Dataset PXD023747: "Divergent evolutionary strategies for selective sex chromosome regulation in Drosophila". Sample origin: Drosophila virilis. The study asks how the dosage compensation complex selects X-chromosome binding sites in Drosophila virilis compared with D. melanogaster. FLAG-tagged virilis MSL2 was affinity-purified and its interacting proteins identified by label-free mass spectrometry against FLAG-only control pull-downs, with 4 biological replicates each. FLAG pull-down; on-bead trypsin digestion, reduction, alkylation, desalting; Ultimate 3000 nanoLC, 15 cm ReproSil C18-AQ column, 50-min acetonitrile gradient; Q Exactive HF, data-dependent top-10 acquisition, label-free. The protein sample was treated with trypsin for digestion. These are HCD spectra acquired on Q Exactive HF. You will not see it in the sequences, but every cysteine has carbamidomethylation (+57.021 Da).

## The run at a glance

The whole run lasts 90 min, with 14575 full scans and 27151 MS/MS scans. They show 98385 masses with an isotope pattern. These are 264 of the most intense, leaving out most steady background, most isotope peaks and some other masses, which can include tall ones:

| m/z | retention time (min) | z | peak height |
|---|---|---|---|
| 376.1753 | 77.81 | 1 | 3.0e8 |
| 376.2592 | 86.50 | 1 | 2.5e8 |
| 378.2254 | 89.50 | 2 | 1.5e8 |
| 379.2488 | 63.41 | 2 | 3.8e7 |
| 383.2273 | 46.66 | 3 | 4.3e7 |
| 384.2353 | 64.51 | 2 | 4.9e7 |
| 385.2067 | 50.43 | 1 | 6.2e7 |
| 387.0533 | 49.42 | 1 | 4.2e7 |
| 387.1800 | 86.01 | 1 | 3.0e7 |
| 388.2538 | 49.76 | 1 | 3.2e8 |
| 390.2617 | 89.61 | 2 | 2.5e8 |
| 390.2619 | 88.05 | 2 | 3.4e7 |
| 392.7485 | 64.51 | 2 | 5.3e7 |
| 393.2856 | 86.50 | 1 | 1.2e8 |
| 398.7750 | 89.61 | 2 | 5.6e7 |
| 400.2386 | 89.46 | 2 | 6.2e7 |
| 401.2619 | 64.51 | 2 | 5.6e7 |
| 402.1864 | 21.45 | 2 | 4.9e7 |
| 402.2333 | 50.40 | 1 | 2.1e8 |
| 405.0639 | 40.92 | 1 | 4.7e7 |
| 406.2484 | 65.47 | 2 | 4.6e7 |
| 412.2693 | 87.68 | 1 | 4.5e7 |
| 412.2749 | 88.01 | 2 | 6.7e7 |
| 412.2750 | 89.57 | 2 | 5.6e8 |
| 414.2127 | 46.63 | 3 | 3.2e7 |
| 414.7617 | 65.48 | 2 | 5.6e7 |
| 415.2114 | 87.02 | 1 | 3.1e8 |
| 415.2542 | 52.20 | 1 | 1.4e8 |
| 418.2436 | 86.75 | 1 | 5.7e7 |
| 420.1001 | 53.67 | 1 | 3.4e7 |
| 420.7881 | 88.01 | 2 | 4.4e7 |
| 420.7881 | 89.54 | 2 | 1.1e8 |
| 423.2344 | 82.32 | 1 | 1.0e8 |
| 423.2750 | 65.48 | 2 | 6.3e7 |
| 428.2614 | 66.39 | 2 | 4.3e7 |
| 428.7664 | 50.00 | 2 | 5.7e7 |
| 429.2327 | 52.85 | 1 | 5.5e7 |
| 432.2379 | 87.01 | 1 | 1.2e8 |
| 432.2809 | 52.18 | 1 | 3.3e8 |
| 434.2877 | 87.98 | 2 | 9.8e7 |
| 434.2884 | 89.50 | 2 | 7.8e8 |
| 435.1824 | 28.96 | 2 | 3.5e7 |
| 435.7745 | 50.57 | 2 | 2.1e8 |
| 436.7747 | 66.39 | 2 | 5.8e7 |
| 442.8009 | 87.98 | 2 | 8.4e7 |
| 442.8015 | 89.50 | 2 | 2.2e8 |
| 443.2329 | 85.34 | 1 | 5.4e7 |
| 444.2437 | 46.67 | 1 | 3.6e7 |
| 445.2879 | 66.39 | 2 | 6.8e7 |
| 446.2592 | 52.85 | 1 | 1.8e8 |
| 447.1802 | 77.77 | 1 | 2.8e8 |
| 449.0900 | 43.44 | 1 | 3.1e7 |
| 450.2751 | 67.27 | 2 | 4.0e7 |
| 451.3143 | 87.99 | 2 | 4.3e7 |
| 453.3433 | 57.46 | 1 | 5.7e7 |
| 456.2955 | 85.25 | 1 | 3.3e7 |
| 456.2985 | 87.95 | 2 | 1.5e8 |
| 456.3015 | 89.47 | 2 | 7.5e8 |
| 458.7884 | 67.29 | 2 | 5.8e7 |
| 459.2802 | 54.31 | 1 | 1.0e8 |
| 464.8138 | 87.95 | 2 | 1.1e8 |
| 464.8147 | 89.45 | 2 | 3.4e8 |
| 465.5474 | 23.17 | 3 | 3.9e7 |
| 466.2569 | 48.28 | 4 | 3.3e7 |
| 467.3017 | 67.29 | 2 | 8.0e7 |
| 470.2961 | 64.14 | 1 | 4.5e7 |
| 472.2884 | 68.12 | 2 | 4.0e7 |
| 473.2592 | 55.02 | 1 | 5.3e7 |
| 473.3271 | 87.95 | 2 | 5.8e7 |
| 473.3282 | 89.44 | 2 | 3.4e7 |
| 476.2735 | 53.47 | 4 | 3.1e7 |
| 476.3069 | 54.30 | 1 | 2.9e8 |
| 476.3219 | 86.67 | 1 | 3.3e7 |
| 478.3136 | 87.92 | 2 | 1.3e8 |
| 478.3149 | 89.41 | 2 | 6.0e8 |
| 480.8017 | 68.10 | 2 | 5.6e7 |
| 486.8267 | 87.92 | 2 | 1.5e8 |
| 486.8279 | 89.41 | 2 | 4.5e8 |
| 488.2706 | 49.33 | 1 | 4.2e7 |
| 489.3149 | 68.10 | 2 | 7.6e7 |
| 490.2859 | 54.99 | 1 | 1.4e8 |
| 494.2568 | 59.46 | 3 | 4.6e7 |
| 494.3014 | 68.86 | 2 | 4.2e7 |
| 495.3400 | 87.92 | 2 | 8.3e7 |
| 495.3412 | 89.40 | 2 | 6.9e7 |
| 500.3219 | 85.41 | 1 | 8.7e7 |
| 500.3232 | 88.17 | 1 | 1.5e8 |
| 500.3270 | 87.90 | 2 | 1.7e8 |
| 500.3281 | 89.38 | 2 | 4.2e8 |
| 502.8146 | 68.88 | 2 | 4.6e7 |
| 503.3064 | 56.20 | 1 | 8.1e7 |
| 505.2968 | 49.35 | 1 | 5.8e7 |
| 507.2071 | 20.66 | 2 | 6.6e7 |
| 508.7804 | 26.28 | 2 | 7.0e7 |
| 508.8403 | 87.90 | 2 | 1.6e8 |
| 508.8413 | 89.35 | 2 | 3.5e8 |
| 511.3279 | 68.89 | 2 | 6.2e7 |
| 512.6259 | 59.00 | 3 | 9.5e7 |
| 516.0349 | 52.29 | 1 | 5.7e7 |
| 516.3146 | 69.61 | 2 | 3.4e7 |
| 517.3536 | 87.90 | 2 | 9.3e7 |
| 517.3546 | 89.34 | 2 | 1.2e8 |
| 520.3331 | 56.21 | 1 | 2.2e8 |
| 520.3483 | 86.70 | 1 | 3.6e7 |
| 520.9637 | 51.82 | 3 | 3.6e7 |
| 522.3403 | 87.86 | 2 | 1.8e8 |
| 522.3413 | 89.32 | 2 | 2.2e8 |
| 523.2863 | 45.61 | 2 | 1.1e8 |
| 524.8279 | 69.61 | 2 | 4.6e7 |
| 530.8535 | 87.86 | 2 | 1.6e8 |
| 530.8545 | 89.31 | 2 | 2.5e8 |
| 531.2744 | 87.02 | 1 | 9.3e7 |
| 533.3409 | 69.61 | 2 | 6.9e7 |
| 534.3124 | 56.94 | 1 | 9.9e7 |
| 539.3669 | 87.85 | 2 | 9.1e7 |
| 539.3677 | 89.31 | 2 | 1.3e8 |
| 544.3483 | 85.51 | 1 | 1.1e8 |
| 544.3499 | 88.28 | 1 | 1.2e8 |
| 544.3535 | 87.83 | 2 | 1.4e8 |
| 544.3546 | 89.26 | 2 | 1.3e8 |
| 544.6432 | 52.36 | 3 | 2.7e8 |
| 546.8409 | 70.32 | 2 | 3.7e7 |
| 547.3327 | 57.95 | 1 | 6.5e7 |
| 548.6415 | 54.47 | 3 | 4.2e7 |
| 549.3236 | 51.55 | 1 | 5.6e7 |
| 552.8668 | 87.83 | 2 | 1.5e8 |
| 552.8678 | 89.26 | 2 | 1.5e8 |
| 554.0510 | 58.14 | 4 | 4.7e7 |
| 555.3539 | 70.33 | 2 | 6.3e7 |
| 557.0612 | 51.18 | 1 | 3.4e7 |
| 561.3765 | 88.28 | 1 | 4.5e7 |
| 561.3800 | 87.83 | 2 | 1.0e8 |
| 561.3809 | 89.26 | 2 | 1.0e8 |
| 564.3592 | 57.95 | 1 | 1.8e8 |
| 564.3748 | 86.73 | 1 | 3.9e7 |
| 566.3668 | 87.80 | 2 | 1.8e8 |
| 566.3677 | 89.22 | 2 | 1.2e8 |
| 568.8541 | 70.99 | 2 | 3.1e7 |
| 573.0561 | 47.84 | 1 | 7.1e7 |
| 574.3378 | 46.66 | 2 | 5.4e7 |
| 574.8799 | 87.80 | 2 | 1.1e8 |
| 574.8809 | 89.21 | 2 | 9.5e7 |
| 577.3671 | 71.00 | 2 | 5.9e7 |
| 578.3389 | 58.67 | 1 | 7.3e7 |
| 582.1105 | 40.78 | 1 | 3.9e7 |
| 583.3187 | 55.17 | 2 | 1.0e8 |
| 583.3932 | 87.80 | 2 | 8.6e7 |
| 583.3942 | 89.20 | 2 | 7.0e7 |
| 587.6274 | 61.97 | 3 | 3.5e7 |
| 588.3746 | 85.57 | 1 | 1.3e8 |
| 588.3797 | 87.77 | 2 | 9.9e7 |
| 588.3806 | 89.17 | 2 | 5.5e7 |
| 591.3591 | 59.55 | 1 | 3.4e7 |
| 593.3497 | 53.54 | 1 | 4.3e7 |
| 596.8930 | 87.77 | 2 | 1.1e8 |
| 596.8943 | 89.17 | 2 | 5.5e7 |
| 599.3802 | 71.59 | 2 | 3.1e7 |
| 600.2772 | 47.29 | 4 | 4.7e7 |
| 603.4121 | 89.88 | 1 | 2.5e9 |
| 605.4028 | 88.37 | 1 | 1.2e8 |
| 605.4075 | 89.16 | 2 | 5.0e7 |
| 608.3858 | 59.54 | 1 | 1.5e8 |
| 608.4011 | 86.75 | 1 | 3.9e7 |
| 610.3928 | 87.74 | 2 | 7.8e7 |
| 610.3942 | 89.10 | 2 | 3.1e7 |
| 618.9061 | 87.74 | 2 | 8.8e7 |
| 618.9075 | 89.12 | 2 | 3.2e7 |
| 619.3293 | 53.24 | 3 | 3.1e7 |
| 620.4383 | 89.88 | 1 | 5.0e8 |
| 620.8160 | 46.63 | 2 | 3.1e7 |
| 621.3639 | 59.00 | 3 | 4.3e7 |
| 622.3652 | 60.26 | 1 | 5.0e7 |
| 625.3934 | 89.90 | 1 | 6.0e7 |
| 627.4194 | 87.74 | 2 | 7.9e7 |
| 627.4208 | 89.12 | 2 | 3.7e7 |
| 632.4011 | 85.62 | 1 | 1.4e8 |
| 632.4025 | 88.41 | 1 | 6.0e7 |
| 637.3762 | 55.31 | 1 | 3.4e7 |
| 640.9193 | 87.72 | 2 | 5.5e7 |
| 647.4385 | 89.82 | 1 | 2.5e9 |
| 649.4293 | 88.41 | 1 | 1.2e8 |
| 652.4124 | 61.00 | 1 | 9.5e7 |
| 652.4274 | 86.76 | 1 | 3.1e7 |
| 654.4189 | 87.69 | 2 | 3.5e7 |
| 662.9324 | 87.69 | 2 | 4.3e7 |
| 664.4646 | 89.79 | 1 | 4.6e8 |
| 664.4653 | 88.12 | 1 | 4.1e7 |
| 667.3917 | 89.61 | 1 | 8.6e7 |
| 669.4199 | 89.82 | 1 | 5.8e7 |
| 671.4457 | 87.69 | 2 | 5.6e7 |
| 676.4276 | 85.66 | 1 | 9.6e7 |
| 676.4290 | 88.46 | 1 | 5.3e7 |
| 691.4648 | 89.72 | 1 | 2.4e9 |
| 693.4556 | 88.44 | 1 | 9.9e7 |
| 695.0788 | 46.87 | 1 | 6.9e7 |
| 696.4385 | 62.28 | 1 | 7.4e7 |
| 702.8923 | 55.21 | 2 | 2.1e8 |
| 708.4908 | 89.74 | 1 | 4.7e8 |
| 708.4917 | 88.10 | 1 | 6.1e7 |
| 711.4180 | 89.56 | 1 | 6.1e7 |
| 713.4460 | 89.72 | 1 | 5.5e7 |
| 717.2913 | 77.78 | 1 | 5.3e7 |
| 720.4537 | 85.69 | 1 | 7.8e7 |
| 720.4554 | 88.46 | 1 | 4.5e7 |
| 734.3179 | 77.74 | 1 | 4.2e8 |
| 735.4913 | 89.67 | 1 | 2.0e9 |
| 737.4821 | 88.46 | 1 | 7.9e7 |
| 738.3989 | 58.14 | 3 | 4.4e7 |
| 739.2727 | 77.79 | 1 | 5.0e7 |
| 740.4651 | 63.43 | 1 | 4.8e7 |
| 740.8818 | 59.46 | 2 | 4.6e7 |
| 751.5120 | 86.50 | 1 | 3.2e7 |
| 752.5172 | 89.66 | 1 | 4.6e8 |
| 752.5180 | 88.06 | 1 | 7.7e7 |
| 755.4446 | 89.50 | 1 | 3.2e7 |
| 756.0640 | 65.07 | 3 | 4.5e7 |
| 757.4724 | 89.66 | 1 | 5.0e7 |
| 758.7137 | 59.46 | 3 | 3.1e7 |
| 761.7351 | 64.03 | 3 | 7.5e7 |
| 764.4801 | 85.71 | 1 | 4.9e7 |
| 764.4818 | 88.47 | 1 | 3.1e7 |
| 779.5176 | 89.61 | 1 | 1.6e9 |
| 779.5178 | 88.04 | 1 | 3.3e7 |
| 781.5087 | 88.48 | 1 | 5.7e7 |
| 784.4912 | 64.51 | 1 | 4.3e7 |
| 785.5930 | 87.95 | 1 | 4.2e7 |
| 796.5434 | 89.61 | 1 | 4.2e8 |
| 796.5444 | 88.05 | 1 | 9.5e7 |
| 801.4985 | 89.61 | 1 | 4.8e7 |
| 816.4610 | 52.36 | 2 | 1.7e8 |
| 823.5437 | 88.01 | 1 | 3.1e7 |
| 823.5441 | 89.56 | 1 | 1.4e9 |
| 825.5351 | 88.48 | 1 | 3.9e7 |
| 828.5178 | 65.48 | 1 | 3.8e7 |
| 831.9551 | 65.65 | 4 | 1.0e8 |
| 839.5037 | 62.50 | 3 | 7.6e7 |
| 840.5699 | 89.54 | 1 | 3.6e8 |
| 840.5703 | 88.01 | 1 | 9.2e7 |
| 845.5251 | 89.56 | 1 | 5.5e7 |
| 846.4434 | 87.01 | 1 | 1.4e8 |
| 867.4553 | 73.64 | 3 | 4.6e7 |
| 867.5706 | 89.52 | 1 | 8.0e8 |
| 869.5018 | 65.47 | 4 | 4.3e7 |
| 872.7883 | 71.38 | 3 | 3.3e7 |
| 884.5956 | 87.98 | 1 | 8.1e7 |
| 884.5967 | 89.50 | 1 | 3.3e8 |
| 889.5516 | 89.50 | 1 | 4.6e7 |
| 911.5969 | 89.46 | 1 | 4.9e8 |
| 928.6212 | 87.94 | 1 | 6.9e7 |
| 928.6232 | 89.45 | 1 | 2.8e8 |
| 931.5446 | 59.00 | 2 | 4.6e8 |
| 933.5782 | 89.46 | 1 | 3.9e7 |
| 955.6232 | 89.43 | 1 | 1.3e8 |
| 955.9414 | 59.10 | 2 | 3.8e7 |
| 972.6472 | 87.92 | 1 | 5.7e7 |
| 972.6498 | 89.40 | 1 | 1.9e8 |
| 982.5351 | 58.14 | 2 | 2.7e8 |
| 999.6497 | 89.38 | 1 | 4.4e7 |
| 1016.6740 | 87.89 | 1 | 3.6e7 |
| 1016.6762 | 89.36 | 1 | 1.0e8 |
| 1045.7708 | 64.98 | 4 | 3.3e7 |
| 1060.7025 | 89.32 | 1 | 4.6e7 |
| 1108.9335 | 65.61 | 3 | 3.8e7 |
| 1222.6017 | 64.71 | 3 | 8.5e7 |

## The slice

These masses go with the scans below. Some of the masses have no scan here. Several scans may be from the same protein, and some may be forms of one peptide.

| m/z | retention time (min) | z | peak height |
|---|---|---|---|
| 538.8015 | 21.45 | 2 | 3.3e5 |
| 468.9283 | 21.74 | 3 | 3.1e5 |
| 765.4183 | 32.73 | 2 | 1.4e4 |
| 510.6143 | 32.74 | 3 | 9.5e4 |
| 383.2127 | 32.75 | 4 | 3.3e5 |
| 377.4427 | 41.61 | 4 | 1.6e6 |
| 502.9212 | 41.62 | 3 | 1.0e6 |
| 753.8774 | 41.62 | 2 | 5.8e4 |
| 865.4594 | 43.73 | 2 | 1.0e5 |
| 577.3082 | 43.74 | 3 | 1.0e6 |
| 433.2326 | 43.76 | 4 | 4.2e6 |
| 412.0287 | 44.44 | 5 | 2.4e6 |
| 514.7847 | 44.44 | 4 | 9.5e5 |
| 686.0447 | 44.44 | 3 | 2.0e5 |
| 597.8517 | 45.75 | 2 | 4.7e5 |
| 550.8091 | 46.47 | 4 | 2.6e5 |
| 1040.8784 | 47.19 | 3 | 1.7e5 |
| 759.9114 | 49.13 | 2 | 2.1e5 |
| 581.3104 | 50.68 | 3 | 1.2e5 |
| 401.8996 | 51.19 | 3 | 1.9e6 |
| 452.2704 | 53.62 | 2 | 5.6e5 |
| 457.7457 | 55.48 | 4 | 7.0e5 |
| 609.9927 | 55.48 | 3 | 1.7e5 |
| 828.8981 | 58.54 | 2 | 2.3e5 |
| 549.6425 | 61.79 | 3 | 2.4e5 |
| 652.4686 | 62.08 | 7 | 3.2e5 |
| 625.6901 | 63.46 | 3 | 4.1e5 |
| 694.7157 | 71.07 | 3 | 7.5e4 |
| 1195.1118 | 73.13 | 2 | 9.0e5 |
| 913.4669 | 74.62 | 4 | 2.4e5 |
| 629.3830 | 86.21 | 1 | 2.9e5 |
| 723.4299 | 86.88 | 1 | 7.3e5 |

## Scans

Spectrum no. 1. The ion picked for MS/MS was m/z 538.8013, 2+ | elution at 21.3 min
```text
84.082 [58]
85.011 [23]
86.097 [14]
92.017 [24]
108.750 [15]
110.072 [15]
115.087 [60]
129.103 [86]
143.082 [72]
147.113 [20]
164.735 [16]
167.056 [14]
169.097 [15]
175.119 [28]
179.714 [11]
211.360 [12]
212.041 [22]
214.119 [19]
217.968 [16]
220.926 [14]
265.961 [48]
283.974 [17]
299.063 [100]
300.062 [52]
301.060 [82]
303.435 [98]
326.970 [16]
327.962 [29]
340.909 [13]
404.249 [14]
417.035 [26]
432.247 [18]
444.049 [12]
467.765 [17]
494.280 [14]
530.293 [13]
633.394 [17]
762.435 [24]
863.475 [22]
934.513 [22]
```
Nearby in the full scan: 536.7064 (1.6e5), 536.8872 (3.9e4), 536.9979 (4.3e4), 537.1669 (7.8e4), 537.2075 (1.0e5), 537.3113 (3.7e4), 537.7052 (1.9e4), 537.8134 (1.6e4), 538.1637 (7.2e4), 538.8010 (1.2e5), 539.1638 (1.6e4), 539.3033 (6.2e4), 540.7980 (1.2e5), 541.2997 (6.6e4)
Interpreted peaks:
* 147.113 = y1
* 404.249 = y4
* 633.394 = y6
* 762.435 = y7
* 863.475 = y8
* 432.247 = y8++
* 934.513 = y9
* 467.765 = y9++
* 143.082 = b2
* 214.119 = b3
* 129.103 = y1-H2O
* 494.280 = y10-H2O++
* 115.087 = a2
* 530.293 = precursor-NH3++
* 84.082 = immonium K-NH3
Putative peptide: AAATETKVSAK
Posterior probability: 99%
Competing matches: none in contention

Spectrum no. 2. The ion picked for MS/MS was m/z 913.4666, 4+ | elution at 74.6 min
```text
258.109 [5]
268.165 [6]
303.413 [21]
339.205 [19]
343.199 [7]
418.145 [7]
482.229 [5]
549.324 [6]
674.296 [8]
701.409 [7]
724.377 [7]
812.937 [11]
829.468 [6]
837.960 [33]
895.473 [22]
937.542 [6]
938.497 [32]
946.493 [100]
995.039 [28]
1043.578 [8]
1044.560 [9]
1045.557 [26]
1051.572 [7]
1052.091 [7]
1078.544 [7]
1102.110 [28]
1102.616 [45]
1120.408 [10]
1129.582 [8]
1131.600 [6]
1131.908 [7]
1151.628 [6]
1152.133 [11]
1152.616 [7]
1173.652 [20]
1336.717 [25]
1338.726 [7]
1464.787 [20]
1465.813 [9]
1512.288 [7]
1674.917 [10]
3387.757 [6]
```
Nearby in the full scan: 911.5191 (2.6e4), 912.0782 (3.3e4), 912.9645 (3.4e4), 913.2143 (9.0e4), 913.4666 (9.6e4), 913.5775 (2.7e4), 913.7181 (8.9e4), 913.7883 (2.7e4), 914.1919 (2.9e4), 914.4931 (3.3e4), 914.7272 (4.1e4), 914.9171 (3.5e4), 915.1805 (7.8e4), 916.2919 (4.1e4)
Interpreted peaks:
* 549.324 = y4
* 946.493 = y7
* 1045.557 = y8
* 1173.652 = y9
* 1336.717 = y10
* 1464.787 = y11
* 1674.917 = y13
* 837.960 = y13++
* 938.497 = y15++
* 995.039 = y16++
* 1051.572 = y17++
* 1102.110 = y18++
* 1151.628 = y19++
* 258.109 = b3
* 418.145 = b4
* 1120.408 = b10
* 674.296 = b12++
* 724.377 = y11-NH3++
* 339.205 = int. PLQ
* 343.199 = int. VDK
* 1102.616 = y18++ iso1
* 1152.133 = y19++ iso1
Putative peptide: AGECTEEEVDKVVTIISNPLQYKVPNWFLNR selected as M+2
Posterior probability: 99%
Competing matches: none in contention

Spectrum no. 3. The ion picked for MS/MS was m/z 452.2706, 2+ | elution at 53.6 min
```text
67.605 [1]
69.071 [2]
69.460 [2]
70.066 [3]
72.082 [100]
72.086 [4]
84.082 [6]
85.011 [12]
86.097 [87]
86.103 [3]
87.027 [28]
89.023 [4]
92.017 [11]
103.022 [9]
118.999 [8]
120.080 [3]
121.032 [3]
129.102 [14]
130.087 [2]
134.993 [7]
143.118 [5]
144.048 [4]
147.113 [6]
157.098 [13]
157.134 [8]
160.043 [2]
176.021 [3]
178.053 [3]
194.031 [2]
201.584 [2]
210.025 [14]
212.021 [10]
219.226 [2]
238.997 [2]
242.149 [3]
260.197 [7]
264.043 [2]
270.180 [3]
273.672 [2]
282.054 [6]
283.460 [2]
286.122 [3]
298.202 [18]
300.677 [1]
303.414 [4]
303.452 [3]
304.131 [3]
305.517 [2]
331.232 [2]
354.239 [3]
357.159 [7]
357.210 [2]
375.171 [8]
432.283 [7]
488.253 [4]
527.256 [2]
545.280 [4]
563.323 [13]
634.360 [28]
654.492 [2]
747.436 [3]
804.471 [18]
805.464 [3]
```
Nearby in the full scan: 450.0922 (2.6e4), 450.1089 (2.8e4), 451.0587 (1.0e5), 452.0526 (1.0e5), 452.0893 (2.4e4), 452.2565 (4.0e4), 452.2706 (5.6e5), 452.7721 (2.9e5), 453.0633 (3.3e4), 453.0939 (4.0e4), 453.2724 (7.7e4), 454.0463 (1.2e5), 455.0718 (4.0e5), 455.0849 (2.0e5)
Interpreted peaks:
* 147.113 = y1
* 260.197 = y2
* 331.232 = y3
* 432.283 = y4
* 563.323 = y5
* 634.360 = y6
* 747.436 = y7
* 804.471 = y8
* 157.098 = b2
* 270.180 = b3
* 130.087 = y1-NH3
* 129.102 = a2
* 242.149 = int. GIA
* 286.122 = int. AMT-H2O
* 304.131 = int. AMT
* 375.171 = int. AMTA
* 72.082 = immonium V
* 84.082 = immonium K-NH3
* 86.097 = immonium L/I
Putative peptide: VGIAMTAIK
Posterior probability: 99%
Competing matches: none in contention

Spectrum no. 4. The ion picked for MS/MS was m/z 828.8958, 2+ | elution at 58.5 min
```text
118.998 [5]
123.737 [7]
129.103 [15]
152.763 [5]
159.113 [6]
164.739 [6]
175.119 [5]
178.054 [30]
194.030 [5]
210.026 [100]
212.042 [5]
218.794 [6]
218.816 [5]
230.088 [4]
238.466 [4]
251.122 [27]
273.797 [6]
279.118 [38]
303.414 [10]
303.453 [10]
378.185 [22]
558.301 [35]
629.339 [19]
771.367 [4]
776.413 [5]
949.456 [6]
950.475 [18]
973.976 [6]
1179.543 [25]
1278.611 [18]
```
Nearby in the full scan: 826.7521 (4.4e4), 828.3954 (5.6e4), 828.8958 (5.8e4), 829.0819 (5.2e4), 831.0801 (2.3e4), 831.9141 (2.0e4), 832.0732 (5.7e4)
Interpreted peaks:
* 175.119 = y1
* 558.301 = y5
* 629.339 = y6
* 776.413 = y7
* 950.475 = y9
* 1179.543 = y11
* 1278.611 = y12
* 279.118 = b2
* 378.185 = b3
* 251.122 = a2
Putative peptide: MFVVNDSSFAPGTQR selected as M+1
Posterior probability: 99%
Competing matches: none in contention

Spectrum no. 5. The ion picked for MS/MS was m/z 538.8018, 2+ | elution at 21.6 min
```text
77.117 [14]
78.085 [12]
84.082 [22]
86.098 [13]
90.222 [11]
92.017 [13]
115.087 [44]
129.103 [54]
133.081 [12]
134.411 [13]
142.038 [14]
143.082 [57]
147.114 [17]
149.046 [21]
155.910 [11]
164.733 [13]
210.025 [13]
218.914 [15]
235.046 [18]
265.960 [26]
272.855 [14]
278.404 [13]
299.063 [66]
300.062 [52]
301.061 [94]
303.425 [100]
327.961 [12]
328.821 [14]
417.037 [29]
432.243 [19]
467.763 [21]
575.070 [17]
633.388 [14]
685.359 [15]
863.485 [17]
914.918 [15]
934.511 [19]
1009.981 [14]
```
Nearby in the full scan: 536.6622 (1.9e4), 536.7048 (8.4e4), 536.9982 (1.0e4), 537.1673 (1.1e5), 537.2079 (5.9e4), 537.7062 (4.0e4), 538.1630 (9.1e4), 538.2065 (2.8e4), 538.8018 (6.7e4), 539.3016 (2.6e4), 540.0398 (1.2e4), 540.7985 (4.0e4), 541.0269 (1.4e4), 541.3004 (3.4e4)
Same precursor as scan 1 and at about the same time. Shared peaks include that scan's b2, y1, y6, y8, y8++, y9 and y9++.
Interpreted peaks:
* 147.114 = y1
* 633.388 = y6
* 863.485 = y8
* 432.243 = y8++
* 934.511 = y9
* 467.763 = y9++
* 143.082 = b2
* 129.103 = y1-H2O
* 115.087 = a2
* 84.082 = immonium K-NH3
Putative peptide: AAATETKVSAK
Posterior probability: 90%
Competing matches: none in contention

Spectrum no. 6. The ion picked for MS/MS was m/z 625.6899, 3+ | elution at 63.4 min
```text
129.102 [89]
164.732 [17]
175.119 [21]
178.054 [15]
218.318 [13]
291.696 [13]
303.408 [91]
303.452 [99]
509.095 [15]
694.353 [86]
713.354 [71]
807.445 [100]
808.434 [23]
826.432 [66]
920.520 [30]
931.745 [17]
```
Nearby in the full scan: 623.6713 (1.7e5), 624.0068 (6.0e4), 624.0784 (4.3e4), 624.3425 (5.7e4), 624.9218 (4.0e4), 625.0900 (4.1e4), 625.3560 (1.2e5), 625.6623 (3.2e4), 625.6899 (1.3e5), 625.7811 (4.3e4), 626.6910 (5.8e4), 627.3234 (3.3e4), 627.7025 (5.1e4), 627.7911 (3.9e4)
Interpreted peaks:
* 175.119 = y1
* 694.353 = y6
* 807.445 = y7
* 920.520 = y8
* 713.354 = b6
* 826.432 = b7
* 808.434 = b7-H2O
Putative peptide: ARLDQELKIIGEYGLR selected as M+1
Posterior probability: 90%
Competing matches: none in contention

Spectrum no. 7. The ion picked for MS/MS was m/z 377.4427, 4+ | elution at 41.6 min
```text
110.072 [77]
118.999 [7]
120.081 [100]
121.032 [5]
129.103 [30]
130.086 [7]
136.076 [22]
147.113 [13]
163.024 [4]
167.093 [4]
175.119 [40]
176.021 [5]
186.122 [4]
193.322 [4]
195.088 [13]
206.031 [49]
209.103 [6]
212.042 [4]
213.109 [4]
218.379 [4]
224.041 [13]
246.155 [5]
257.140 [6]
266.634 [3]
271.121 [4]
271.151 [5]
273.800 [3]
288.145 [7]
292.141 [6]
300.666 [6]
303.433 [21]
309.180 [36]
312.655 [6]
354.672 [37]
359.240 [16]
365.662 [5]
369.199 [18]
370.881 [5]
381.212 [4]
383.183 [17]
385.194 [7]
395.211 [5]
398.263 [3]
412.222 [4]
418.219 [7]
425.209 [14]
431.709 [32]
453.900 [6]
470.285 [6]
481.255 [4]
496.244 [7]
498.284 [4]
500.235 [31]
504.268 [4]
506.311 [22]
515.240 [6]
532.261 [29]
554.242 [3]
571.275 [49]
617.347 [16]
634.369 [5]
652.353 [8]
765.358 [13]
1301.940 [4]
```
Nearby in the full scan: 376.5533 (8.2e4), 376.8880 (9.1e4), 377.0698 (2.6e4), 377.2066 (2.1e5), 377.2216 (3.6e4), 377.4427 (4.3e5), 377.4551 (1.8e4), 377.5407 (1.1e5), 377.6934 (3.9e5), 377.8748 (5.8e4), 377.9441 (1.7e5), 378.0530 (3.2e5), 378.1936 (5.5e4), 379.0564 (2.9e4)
Interpreted peaks:
* 175.119 = y1
* 369.199 = y3
* 500.235 = y4
* 571.275 = y5
* 354.672 = y6++
* 765.358 = y7
* 383.183 = y7++
* 431.709 = y8++
* 288.145 = y8+++
* 453.900 = y12+++
* 418.219 = b3
* 532.261 = b4
* 266.634 = b4++
* 504.268 = b9++
* 554.242 = y5-NH3
* 515.240 = b4-NH3
* 167.093 = int. GH-CO
* 195.088 = int. GH
* 209.103 = int. HA
* 271.151 = int. NR
* 292.141 = int. PGH
* 385.194 = int. NRN
* 110.072 = immonium H
* 120.081 = immonium F
Putative peptide: FNRNLPGHAMGHR
Posterior probability: 99%
Competing matches: none in contention

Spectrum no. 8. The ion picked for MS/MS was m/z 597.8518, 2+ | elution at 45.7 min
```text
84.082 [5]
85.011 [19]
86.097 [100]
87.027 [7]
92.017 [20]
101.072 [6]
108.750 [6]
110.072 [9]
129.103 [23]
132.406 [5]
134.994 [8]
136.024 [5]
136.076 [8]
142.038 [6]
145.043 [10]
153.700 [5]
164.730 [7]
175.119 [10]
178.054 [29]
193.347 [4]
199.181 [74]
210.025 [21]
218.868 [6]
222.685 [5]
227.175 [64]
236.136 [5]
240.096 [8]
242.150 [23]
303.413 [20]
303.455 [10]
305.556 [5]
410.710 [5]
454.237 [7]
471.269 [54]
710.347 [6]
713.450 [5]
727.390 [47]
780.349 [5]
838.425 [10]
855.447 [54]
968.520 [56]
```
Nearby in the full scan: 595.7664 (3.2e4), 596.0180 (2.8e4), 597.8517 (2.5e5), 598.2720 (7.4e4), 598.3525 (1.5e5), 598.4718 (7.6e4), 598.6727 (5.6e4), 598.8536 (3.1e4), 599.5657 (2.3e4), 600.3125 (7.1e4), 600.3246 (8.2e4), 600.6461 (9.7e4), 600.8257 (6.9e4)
Interpreted peaks:
* 175.119 = y1
* 471.269 = y4
* 727.390 = y6
* 855.447 = y7
* 968.520 = y8
* 227.175 = b2
* 454.237 = y4-NH3
* 838.425 = y7-NH3
* 199.181 = a2
* 242.150 = int. IQ
* 86.097 = immonium L/I
* 101.072 = immonium Q
Putative peptide: IIIQQQPAQR
Posterior probability: 90%
Competing matches: none in contention

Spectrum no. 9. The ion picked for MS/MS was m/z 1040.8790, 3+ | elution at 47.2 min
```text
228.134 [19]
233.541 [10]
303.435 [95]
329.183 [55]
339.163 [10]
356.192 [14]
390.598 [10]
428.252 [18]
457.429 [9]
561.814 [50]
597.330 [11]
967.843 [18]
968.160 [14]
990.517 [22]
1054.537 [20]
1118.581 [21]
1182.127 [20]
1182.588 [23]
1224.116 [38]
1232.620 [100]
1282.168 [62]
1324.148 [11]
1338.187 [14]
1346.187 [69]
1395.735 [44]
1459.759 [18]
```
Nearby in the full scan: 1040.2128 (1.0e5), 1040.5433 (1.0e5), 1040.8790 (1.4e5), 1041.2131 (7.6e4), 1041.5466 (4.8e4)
Interpreted peaks:
* 561.814 = y10++
* 597.330 = y11++
* 1395.735 = y13
* 1232.620 = y22++
* 1282.168 = y23++
* 1346.187 = y24++
* 1459.759 = y26++
* 329.183 = b3
* 428.252 = b4
* 1224.116 = y22-NH3++
* 228.134 = int. VQ
* 356.192 = int. QVQ
Putative peptide: TVQVQVTQQQAQQQQTTAPAAQQAPQRR selected as M+2
Posterior probability: 90%
Competing matches: none in contention

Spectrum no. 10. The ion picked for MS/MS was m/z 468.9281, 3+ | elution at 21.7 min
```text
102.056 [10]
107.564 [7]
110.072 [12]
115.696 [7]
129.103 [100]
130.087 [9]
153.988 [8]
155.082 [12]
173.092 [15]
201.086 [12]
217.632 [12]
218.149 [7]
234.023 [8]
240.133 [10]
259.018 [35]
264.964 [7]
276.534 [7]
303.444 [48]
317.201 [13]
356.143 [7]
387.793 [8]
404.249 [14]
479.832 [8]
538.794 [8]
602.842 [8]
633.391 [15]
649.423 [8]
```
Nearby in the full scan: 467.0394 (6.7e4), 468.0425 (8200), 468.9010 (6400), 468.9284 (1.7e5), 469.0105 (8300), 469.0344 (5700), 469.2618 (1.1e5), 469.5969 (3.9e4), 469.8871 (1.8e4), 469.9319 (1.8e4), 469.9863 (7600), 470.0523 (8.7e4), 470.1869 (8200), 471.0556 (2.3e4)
Interpreted peaks:
* 218.149 = y2
* 404.249 = y4
* 633.391 = y6
* 317.201 = y6++
* 538.794 = y11++
* 602.842 = y12++
* 201.086 = b2
* 129.103 = y1-H2O
* 130.087 = y1-NH3
* 173.092 = a2
* 102.056 = immonium E
Putative peptide: AEKAAATETKVSAK
Posterior probability: 90%
Competing matches: none in contention

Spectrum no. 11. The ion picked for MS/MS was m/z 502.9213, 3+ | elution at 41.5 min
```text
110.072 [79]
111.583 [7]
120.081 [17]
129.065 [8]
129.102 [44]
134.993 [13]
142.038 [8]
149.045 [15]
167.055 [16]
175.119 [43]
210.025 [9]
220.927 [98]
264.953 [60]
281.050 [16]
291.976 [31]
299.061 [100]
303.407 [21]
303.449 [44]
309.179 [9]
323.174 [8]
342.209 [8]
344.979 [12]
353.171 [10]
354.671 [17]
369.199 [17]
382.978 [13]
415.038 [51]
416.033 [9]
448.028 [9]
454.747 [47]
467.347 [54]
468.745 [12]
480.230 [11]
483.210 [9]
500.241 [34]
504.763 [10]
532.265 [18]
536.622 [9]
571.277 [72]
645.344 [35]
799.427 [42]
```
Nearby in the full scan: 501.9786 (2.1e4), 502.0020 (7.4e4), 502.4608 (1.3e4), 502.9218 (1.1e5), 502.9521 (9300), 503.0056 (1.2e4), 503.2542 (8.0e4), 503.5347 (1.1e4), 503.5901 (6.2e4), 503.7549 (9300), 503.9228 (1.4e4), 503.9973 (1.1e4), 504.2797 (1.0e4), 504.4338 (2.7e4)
Same neutral mass as scan 7, at another charge and at about the same time. The peaks in common include that scan's b4, y1, y3, y4, y5 and y6++.
Interpreted peaks:
* 175.119 = y1
* 369.199 = y3
* 500.241 = y4
* 571.277 = y5
* 354.671 = y6++
* 532.265 = b4
* 645.344 = b5
* 323.174 = b5++
* 799.427 = b7
* 468.745 = b8++
* 483.210 = y4-NH3
* 110.072 = immonium H
* 120.081 = immonium F
Putative peptide: FNRNLPGHAMGHR
Posterior probability: 99%
Competing matches: none in contention

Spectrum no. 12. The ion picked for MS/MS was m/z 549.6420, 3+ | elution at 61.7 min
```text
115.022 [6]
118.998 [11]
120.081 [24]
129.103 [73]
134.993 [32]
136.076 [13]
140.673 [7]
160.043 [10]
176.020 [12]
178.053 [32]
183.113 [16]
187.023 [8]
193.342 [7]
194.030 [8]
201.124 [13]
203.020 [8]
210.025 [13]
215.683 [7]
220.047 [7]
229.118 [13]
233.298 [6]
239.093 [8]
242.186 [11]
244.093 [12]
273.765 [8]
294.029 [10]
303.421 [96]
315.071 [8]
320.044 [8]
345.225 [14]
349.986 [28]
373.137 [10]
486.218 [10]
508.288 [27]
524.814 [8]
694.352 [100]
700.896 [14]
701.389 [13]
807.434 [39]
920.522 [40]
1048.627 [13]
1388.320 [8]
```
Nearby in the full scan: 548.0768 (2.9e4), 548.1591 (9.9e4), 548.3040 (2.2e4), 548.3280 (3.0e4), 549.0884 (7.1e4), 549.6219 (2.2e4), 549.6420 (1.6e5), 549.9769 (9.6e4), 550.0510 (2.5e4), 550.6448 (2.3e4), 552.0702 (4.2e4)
Interpreted peaks:
* 345.225 = y3
* 508.288 = y4
* 694.352 = y6
* 807.434 = y7
* 920.522 = y8
* 1048.627 = y9
* 524.814 = y9++
* 229.118 = b2
* 486.218 = b4
* 700.896 = y12-H2O++
* 701.389 = y12-NH3++
* 201.124 = a2
* 373.137 = int. DQE
* 136.076 = immonium Y
Putative peptide: LDQELKIIGEYGLR
Posterior probability: 99%
Competing matches: none in contention

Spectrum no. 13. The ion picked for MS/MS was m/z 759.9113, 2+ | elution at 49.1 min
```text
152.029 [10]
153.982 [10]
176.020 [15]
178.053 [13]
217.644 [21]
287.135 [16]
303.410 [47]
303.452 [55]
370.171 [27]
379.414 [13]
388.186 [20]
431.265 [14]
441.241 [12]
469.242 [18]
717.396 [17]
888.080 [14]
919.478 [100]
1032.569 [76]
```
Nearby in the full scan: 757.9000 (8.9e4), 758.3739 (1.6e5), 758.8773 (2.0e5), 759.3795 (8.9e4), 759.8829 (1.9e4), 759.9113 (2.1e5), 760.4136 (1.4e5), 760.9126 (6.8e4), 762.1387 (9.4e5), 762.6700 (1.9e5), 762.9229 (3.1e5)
Interpreted peaks:
* 431.265 = y5
* 717.396 = y9
* 919.478 = y11
* 1032.569 = y12
* 287.135 = b3
* 388.186 = b4
* 370.171 = b4-H2O
* 469.242 = b5-H2O
Putative peptide: TGQTVLTTSGAAAAAAK
Posterior probability: 90%
Competing matches: none in contention

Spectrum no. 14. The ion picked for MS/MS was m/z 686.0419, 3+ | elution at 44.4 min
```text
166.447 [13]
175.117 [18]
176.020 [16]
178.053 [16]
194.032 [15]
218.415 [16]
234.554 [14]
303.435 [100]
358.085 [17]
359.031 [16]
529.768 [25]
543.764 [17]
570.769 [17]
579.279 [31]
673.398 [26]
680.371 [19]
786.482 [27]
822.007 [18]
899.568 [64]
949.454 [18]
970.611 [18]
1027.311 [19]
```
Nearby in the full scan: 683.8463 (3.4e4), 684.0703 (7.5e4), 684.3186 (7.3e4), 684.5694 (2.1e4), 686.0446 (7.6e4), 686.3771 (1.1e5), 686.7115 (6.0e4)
Interpreted peaks:
* 175.117 = y1
* 673.398 = y6
* 786.482 = y7
* 899.568 = y8
* 970.611 = y9
* 949.454 = b8
* 543.764 = b9++
* 579.279 = b10++
* 570.769 = b10-NH3++
* 680.371 = precursor-NH3+++
Putative peptide: GLRNQHENHAILKIEGAR
Posterior probability: 90%
Competing matches: none in contention

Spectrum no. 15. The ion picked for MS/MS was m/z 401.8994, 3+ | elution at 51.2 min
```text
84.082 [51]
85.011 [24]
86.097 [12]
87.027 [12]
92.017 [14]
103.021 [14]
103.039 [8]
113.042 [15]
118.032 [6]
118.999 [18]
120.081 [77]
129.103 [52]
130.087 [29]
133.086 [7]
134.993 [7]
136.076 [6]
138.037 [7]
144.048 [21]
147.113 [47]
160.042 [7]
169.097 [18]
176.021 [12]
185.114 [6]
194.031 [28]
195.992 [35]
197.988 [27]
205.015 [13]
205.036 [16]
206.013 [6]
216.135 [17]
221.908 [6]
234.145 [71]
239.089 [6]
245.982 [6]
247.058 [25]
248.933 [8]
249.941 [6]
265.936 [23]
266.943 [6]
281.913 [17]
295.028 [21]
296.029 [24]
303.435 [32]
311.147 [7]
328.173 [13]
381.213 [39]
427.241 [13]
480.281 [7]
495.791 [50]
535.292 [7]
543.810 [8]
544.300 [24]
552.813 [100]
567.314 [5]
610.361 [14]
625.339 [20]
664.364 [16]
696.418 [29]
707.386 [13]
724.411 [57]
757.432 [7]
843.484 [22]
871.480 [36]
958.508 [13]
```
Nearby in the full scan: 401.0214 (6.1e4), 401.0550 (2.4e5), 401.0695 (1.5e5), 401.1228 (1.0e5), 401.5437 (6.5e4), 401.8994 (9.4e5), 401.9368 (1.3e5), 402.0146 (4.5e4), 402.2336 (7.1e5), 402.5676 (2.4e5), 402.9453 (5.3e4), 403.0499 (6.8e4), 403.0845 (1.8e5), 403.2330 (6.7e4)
Interpreted peaks:
* 147.113 = y1
* 234.145 = y2
* 381.213 = y3
* 480.281 = y4
* 567.314 = y5
* 664.364 = y6
* 495.791 = y9++
* 552.813 = y10++
* 427.241 = b4
* 724.411 = b7
* 129.103 = y1-H2O
* 130.087 = y1-NH3
* 216.135 = y2-H2O
* 543.810 = y10-H2O++
* 544.300 = y10-NH3++
* 707.386 = b7-NH3
* 696.418 = a7
* 328.173 = int. NGR
* 84.082 = immonium K-NH3
* 86.097 = immonium L/I
* 120.081 = immonium F
Putative peptide: VNGRIPSVFSK
Posterior probability: 99%
Competing matches: none in contention

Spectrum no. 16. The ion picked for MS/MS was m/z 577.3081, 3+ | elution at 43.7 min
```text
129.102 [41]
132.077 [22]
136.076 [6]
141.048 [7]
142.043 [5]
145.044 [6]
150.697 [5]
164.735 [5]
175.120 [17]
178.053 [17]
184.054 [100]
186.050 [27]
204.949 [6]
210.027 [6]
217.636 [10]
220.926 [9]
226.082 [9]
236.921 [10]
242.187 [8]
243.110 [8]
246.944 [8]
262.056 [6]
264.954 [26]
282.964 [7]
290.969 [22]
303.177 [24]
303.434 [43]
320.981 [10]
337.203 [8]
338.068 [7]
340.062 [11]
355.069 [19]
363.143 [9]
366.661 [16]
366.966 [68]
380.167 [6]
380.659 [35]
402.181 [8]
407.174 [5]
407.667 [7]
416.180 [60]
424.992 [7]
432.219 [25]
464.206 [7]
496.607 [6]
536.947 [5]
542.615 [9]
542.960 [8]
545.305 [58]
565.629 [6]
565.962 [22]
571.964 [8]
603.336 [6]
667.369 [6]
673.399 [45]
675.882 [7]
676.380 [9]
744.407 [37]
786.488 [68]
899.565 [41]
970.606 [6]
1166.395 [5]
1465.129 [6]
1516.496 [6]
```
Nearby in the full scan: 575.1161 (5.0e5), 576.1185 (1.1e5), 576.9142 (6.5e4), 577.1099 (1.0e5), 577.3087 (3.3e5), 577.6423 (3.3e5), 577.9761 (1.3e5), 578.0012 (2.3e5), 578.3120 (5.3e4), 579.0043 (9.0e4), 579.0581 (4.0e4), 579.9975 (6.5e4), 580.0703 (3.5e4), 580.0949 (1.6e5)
Relative to scan 14, the neutral mass is about 326.20 Da lighter. Recurring here: that scan's y1, y6, y7, y8 and y9. Shifted by that mass, divided by the ion's charge: that scan's b9++ to 380.659 (b6++ here), b10++ to 416.180 (b7++ here).
Interpreted peaks:
* 175.120 = y1
* 303.177 = y3
* 432.219 = y4
* 545.305 = y5
* 673.399 = y6
* 337.203 = y6++
* 786.488 = y7
* 899.565 = y8
* 970.606 = y9
* 675.882 = y12++
* 744.407 = y13++
* 496.607 = y13+++
* 243.110 = b2
* 380.167 = b3
* 380.659 = b6++
* 416.180 = b7++
* 667.369 = y12-NH3++
* 226.082 = b2-NH3
* 363.143 = b3-NH3
* 407.174 = b7-H2O++
* 407.667 = b7-NH3++
* 464.206 = b8-NH3++
* 242.187 = int. LK
* 676.380 = y12++ iso1
Putative peptide: NQHENHAILKIEGAR
Posterior probability: 99%
Competing matches: none in contention

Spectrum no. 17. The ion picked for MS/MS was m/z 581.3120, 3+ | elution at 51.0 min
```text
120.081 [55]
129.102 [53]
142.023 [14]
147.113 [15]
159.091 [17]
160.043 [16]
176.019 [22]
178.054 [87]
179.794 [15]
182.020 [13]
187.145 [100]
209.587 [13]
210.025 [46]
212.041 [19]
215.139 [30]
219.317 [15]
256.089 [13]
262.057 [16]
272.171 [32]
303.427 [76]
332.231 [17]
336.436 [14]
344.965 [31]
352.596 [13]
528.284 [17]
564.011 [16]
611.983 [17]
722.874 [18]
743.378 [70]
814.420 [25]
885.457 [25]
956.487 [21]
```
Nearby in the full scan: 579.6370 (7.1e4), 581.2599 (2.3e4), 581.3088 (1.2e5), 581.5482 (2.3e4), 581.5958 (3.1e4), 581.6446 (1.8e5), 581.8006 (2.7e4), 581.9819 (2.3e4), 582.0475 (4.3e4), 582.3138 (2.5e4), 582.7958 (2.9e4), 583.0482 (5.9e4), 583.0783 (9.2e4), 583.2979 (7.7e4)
Interpreted peaks:
* 272.171 = y2
* 528.284 = y4
* 743.378 = y6
* 814.420 = y7
* 885.457 = y8
* 956.487 = y9
* 215.139 = b2
* 187.145 = a2
Putative peptide: TIITQSAAAAASQQQPR
Posterior probability: 90%
Competing matches: none in contention

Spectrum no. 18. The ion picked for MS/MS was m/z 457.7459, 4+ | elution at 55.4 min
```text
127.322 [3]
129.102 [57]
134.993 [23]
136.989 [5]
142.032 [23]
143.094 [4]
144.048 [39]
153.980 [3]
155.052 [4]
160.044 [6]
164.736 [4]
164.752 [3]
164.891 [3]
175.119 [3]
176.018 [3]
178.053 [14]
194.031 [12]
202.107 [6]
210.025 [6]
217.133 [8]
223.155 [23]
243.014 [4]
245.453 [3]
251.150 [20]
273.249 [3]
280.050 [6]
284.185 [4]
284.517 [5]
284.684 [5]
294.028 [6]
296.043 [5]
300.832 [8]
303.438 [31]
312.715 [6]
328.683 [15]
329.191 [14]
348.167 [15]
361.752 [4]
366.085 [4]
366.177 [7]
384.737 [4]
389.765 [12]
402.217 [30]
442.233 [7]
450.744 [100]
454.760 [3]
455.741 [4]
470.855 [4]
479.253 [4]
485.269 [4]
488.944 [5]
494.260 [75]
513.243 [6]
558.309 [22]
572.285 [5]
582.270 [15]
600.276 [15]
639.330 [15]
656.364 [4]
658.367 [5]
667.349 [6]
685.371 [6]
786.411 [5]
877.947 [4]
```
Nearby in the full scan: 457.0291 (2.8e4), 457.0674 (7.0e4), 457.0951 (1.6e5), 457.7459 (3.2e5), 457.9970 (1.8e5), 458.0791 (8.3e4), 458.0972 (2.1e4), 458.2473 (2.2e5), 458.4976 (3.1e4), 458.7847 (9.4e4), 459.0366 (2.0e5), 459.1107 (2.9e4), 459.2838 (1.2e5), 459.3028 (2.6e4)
Interpreted peaks:
* 175.119 = y1
* 329.191 = y3
* 656.364 = y7
* 328.683 = y7++
* 402.217 = y8++
* 450.744 = y9++
* 300.832 = y9+++
* 494.260 = y10++
* 558.309 = y11++
* 658.367 = y13++
* 251.150 = b2
* 366.177 = b3
* 513.243 = b4
* 600.276 = b5
* 639.330 = y7-NH3
* 442.233 = y9-NH3++
* 348.167 = b3-H2O
* 582.270 = b5-H2O
* 455.741 = b8-H2O++
* 223.155 = a2
* 572.285 = a5
Putative peptide: HIDFSLKSPFGGGRPGR
Posterior probability: 99%
Competing matches: none in contention

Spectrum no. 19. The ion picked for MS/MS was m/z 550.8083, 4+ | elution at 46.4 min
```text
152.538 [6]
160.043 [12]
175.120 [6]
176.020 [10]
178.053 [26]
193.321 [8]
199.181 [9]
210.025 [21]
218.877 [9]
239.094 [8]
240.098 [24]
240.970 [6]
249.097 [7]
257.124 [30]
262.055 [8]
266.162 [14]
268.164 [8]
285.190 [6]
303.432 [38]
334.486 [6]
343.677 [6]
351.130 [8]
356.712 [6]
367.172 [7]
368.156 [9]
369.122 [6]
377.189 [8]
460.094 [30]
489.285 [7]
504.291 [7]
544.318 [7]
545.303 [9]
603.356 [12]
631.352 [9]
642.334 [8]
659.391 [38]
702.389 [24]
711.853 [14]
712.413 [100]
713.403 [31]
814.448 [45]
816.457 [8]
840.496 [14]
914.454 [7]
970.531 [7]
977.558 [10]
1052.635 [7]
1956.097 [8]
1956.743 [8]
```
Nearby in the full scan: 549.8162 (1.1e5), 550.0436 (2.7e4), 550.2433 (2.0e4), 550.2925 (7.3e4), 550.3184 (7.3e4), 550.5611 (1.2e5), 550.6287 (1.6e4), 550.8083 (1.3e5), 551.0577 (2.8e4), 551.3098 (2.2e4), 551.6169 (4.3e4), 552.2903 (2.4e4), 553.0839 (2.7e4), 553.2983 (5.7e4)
Interpreted peaks:
* 175.120 = y1
* 544.318 = y4
* 712.413 = y6
* 356.712 = y6++
* 840.496 = y7
* 977.558 = y8
* 489.285 = y8++
* 659.391 = y11++
* 257.124 = b2
* 240.098 = b2-NH3
* 367.172 = b3-H2O
* 368.156 = b3-NH3
Putative peptide: QQQQQQILVQHKPALQQR selected as M+1
Posterior probability: 85%
Competing matches: none in contention

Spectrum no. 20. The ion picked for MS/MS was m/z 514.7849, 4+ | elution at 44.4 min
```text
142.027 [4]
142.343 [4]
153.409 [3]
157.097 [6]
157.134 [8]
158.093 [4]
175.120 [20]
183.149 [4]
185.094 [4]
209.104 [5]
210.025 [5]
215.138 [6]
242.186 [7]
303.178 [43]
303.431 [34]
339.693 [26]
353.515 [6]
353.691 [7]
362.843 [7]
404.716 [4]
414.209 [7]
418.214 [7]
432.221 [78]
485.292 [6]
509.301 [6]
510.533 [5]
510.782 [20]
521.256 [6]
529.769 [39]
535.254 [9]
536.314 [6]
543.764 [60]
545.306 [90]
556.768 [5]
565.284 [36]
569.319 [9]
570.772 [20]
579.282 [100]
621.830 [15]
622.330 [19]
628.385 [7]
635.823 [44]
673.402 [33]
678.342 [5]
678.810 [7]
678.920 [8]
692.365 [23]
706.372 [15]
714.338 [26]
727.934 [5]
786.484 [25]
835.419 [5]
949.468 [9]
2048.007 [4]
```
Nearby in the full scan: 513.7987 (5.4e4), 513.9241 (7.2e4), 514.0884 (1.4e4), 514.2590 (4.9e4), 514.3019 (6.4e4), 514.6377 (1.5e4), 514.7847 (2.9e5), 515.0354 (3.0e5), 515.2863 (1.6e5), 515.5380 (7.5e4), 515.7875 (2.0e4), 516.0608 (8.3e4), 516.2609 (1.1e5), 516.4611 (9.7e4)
The same neutral mass as scan 14, at another charge and at about the same time. The peaks in common include that scan's b8, b9++, b10++, y1, y6 and y7.
Interpreted peaks:
* 175.120 = y1
* 303.178 = y3
* 432.221 = y4
* 545.306 = y5
* 673.402 = y6
* 786.484 = y7
* 569.319 = b5
* 706.372 = b6
* 353.691 = b6++
* 835.419 = b7
* 418.214 = b7++
* 949.468 = b8
* 543.764 = b9++
* 362.843 = b9+++
* 579.282 = b10++
* 635.823 = b11++
* 692.365 = b12++
* 158.093 = y1-NH3
* 414.209 = y4-H2O
* 535.254 = b9-NH3++
* 570.772 = b10-NH3++
* 510.533 = precursor-NH3++++
* 209.104 = int. HA
* 242.186 = int. LK
Putative peptide: GLRNQHENHAILKIEGAR
Posterior probability: 99%
Competing matches: none in contention

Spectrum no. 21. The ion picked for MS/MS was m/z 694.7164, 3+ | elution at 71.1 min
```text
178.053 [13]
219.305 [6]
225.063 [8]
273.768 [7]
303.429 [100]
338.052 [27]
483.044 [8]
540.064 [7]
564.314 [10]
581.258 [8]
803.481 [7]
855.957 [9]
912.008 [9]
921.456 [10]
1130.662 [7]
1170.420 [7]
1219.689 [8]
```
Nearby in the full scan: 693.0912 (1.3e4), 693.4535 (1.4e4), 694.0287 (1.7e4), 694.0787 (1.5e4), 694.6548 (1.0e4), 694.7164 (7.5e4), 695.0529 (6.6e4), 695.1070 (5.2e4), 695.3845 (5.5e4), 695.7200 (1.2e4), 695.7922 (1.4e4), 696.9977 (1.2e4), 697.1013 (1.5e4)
Interpreted peaks:
* 564.314 = y4
* 921.456 = y7
* 1219.689 = y10
* 912.008 = y15++
Putative peptide: MKLDYVLGLKIEDFLER
Posterior probability: 90%
Competing matches: none in contention

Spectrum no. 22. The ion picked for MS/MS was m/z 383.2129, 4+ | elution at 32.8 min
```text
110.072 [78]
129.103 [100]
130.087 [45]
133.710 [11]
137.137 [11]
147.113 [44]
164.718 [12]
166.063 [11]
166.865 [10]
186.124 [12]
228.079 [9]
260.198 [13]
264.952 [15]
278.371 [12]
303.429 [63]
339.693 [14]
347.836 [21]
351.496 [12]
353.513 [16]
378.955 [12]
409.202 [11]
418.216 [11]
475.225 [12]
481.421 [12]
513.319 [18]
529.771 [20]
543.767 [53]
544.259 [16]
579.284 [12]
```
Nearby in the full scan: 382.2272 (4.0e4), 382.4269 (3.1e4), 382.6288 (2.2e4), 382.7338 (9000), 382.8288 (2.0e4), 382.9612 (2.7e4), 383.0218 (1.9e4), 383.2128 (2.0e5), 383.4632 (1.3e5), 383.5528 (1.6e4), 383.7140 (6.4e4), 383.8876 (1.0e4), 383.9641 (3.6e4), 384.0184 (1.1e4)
Against scan 14, this peptide measures about 526.28 Da lighter. Recurring here: that scan's b9++ and b10++. Moved by the same mass: that scan's y6 to 147.113 (y1 here), y7 to 260.198 (y2 here).
Interpreted peaks:
* 147.113 = y1
* 260.198 = y2
* 418.216 = b7++
* 543.767 = b9++
* 579.284 = b10++
* 129.103 = y1-H2O
* 130.087 = y1-NH3
* 409.202 = b7-H2O++
* 378.955 = precursor-NH3++++
* 110.072 = immonium H
Putative peptide: GLRNQHENHAILK
Posterior probability: 95%
Competing matches: none in contention

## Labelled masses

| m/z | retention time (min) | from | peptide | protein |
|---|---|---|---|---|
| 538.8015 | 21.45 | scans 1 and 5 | AAATETKVSAK | Large ribosomal subunit protein eL33 (B4LZC4) |
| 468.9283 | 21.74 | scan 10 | AEKAAATETKVSAK | Large ribosomal subunit protein eL33 (B4LZC4) |
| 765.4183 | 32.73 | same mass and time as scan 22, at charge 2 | GLRNQHENHAILK | Large ribosomal subunit protein eL33 (B4LZC4) |
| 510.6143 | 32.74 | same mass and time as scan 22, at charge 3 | GLRNQHENHAILK | Large ribosomal subunit protein eL33 (B4LZC4) |
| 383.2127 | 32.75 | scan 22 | GLRNQHENHAILK | Large ribosomal subunit protein eL33 (B4LZC4) |
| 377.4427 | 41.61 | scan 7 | FNRNLPGHAMGHR | Large ribosomal subunit protein eL33 (B4LZC4) |
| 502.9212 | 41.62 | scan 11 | FNRNLPGHAMGHR | Large ribosomal subunit protein eL33 (B4LZC4) |
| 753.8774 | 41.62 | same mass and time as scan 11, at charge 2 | FNRNLPGHAMGHR | Large ribosomal subunit protein eL33 (B4LZC4) |
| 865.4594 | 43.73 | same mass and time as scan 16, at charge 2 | NQHENHAILKIEGAR | Large ribosomal subunit protein eL33 (B4LZC4) |
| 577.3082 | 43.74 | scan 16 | NQHENHAILKIEGAR | Large ribosomal subunit protein eL33 (B4LZC4) |
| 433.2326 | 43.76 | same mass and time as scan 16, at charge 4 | NQHENHAILKIEGAR | Large ribosomal subunit protein eL33 (B4LZC4) |
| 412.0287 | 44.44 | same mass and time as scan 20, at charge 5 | GLRNQHENHAILKIEGAR | Large ribosomal subunit protein eL33 (B4LZC4) |
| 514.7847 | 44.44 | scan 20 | GLRNQHENHAILKIEGAR | Large ribosomal subunit protein eL33 (B4LZC4) |
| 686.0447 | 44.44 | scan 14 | GLRNQHENHAILKIEGAR | Large ribosomal subunit protein eL33 (B4LZC4) |
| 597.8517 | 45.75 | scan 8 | IIIQQQPAQR | HDAg domain-containing protein (B4MBH4) |
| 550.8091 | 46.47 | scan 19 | QQQQQQILVQHKPALQQR selected as M+1 | HDAg domain-containing protein (B4MBH4) |
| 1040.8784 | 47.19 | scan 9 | TVQVQVTQQQAQQQQTTAPAAQQAPQRR selected as M+2 | HDAg domain-containing protein (B4MBH4) |
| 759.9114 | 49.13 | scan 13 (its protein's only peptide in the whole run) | TGQTVLTTSGAAAAAAK | Uncharacterized protein, isoform C (A0A0Q9W5W0) (rests on one peptide) |
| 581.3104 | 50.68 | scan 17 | TIITQSAAAAASQQQPR | HDAg domain-containing protein (B4MBH4) |
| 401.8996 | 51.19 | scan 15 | VNGRIPSVFSK | Small ribosomal subunit protein uS4 (B4LI64) |
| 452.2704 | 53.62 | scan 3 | VGIAMTAIK | Dvir\RpS18 |
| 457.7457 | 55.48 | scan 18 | HIDFSLKSPFGGGRPGR | Small ribosomal subunit protein uS4 (B4LI64) |
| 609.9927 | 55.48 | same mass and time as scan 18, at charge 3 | HIDFSLKSPFGGGRPGR | Small ribosomal subunit protein uS4 (B4LI64) |
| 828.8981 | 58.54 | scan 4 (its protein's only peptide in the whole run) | MFVVNDSSFAPGTQR selected as M+1 | Uncharacterized protein, isoform C (A0A0Q9W5W0) (rests on one peptide) |
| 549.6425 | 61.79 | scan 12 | LDQELKIIGEYGLR | Small ribosomal subunit protein uS4 (B4LI64) |
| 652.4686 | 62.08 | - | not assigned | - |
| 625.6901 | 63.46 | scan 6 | ARLDQELKIIGEYGLR selected as M+1 | Small ribosomal subunit protein uS4 (B4LI64) |
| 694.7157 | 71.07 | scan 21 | MKLDYVLGLKIEDFLER | Small ribosomal subunit protein uS4 (B4LI64) |
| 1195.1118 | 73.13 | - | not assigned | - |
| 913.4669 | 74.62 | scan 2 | AGECTEEEVDKVVTIISNPLQYKVPNWFLNR selected as M+2 | Dvir\RpS18 |
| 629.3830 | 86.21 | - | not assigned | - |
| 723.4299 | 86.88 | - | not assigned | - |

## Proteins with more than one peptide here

- Scans 1, 5, 7, 10, 11, 14, 16, 20 and 22: 6 peptides of Large ribosomal subunit protein eL33 (Dvir\GJ24565, B4LZC4). These scans cover residues 31-44, 64-81 and 137-149 of its 159 residues.
- Scans 2 and 3: 2 peptides of Small ribosomal subunit protein uS13 (Dvir\RpS18, B4LPN6). These scans cover residues 26-34 and 56-86 of its 152 residues.
- Scans 4 and 13: 2 peptides of Uncharacterized protein, isoform C (Dvir\GJ20060, A0A0Q9W5W0). These scans cover residues 75-89 and 158-174 of its 854 residues.
- Scans 6, 12, 15, 18 and 21: 5 peptides of Small ribosomal subunit protein uS4 (Dvir\GJ13353, B4LI64). These scans cover residues 2-12, 24-39, 93-109 and 157-173 of its 195 residues.
- Scans 8, 9, 17 and 19: 4 peptides of HDAg domain-containing protein (Dvir\GJ14299, B4MBH4). These scans cover residues 493-502, 1122-1156 and 1184-1211 of its 1323 residues.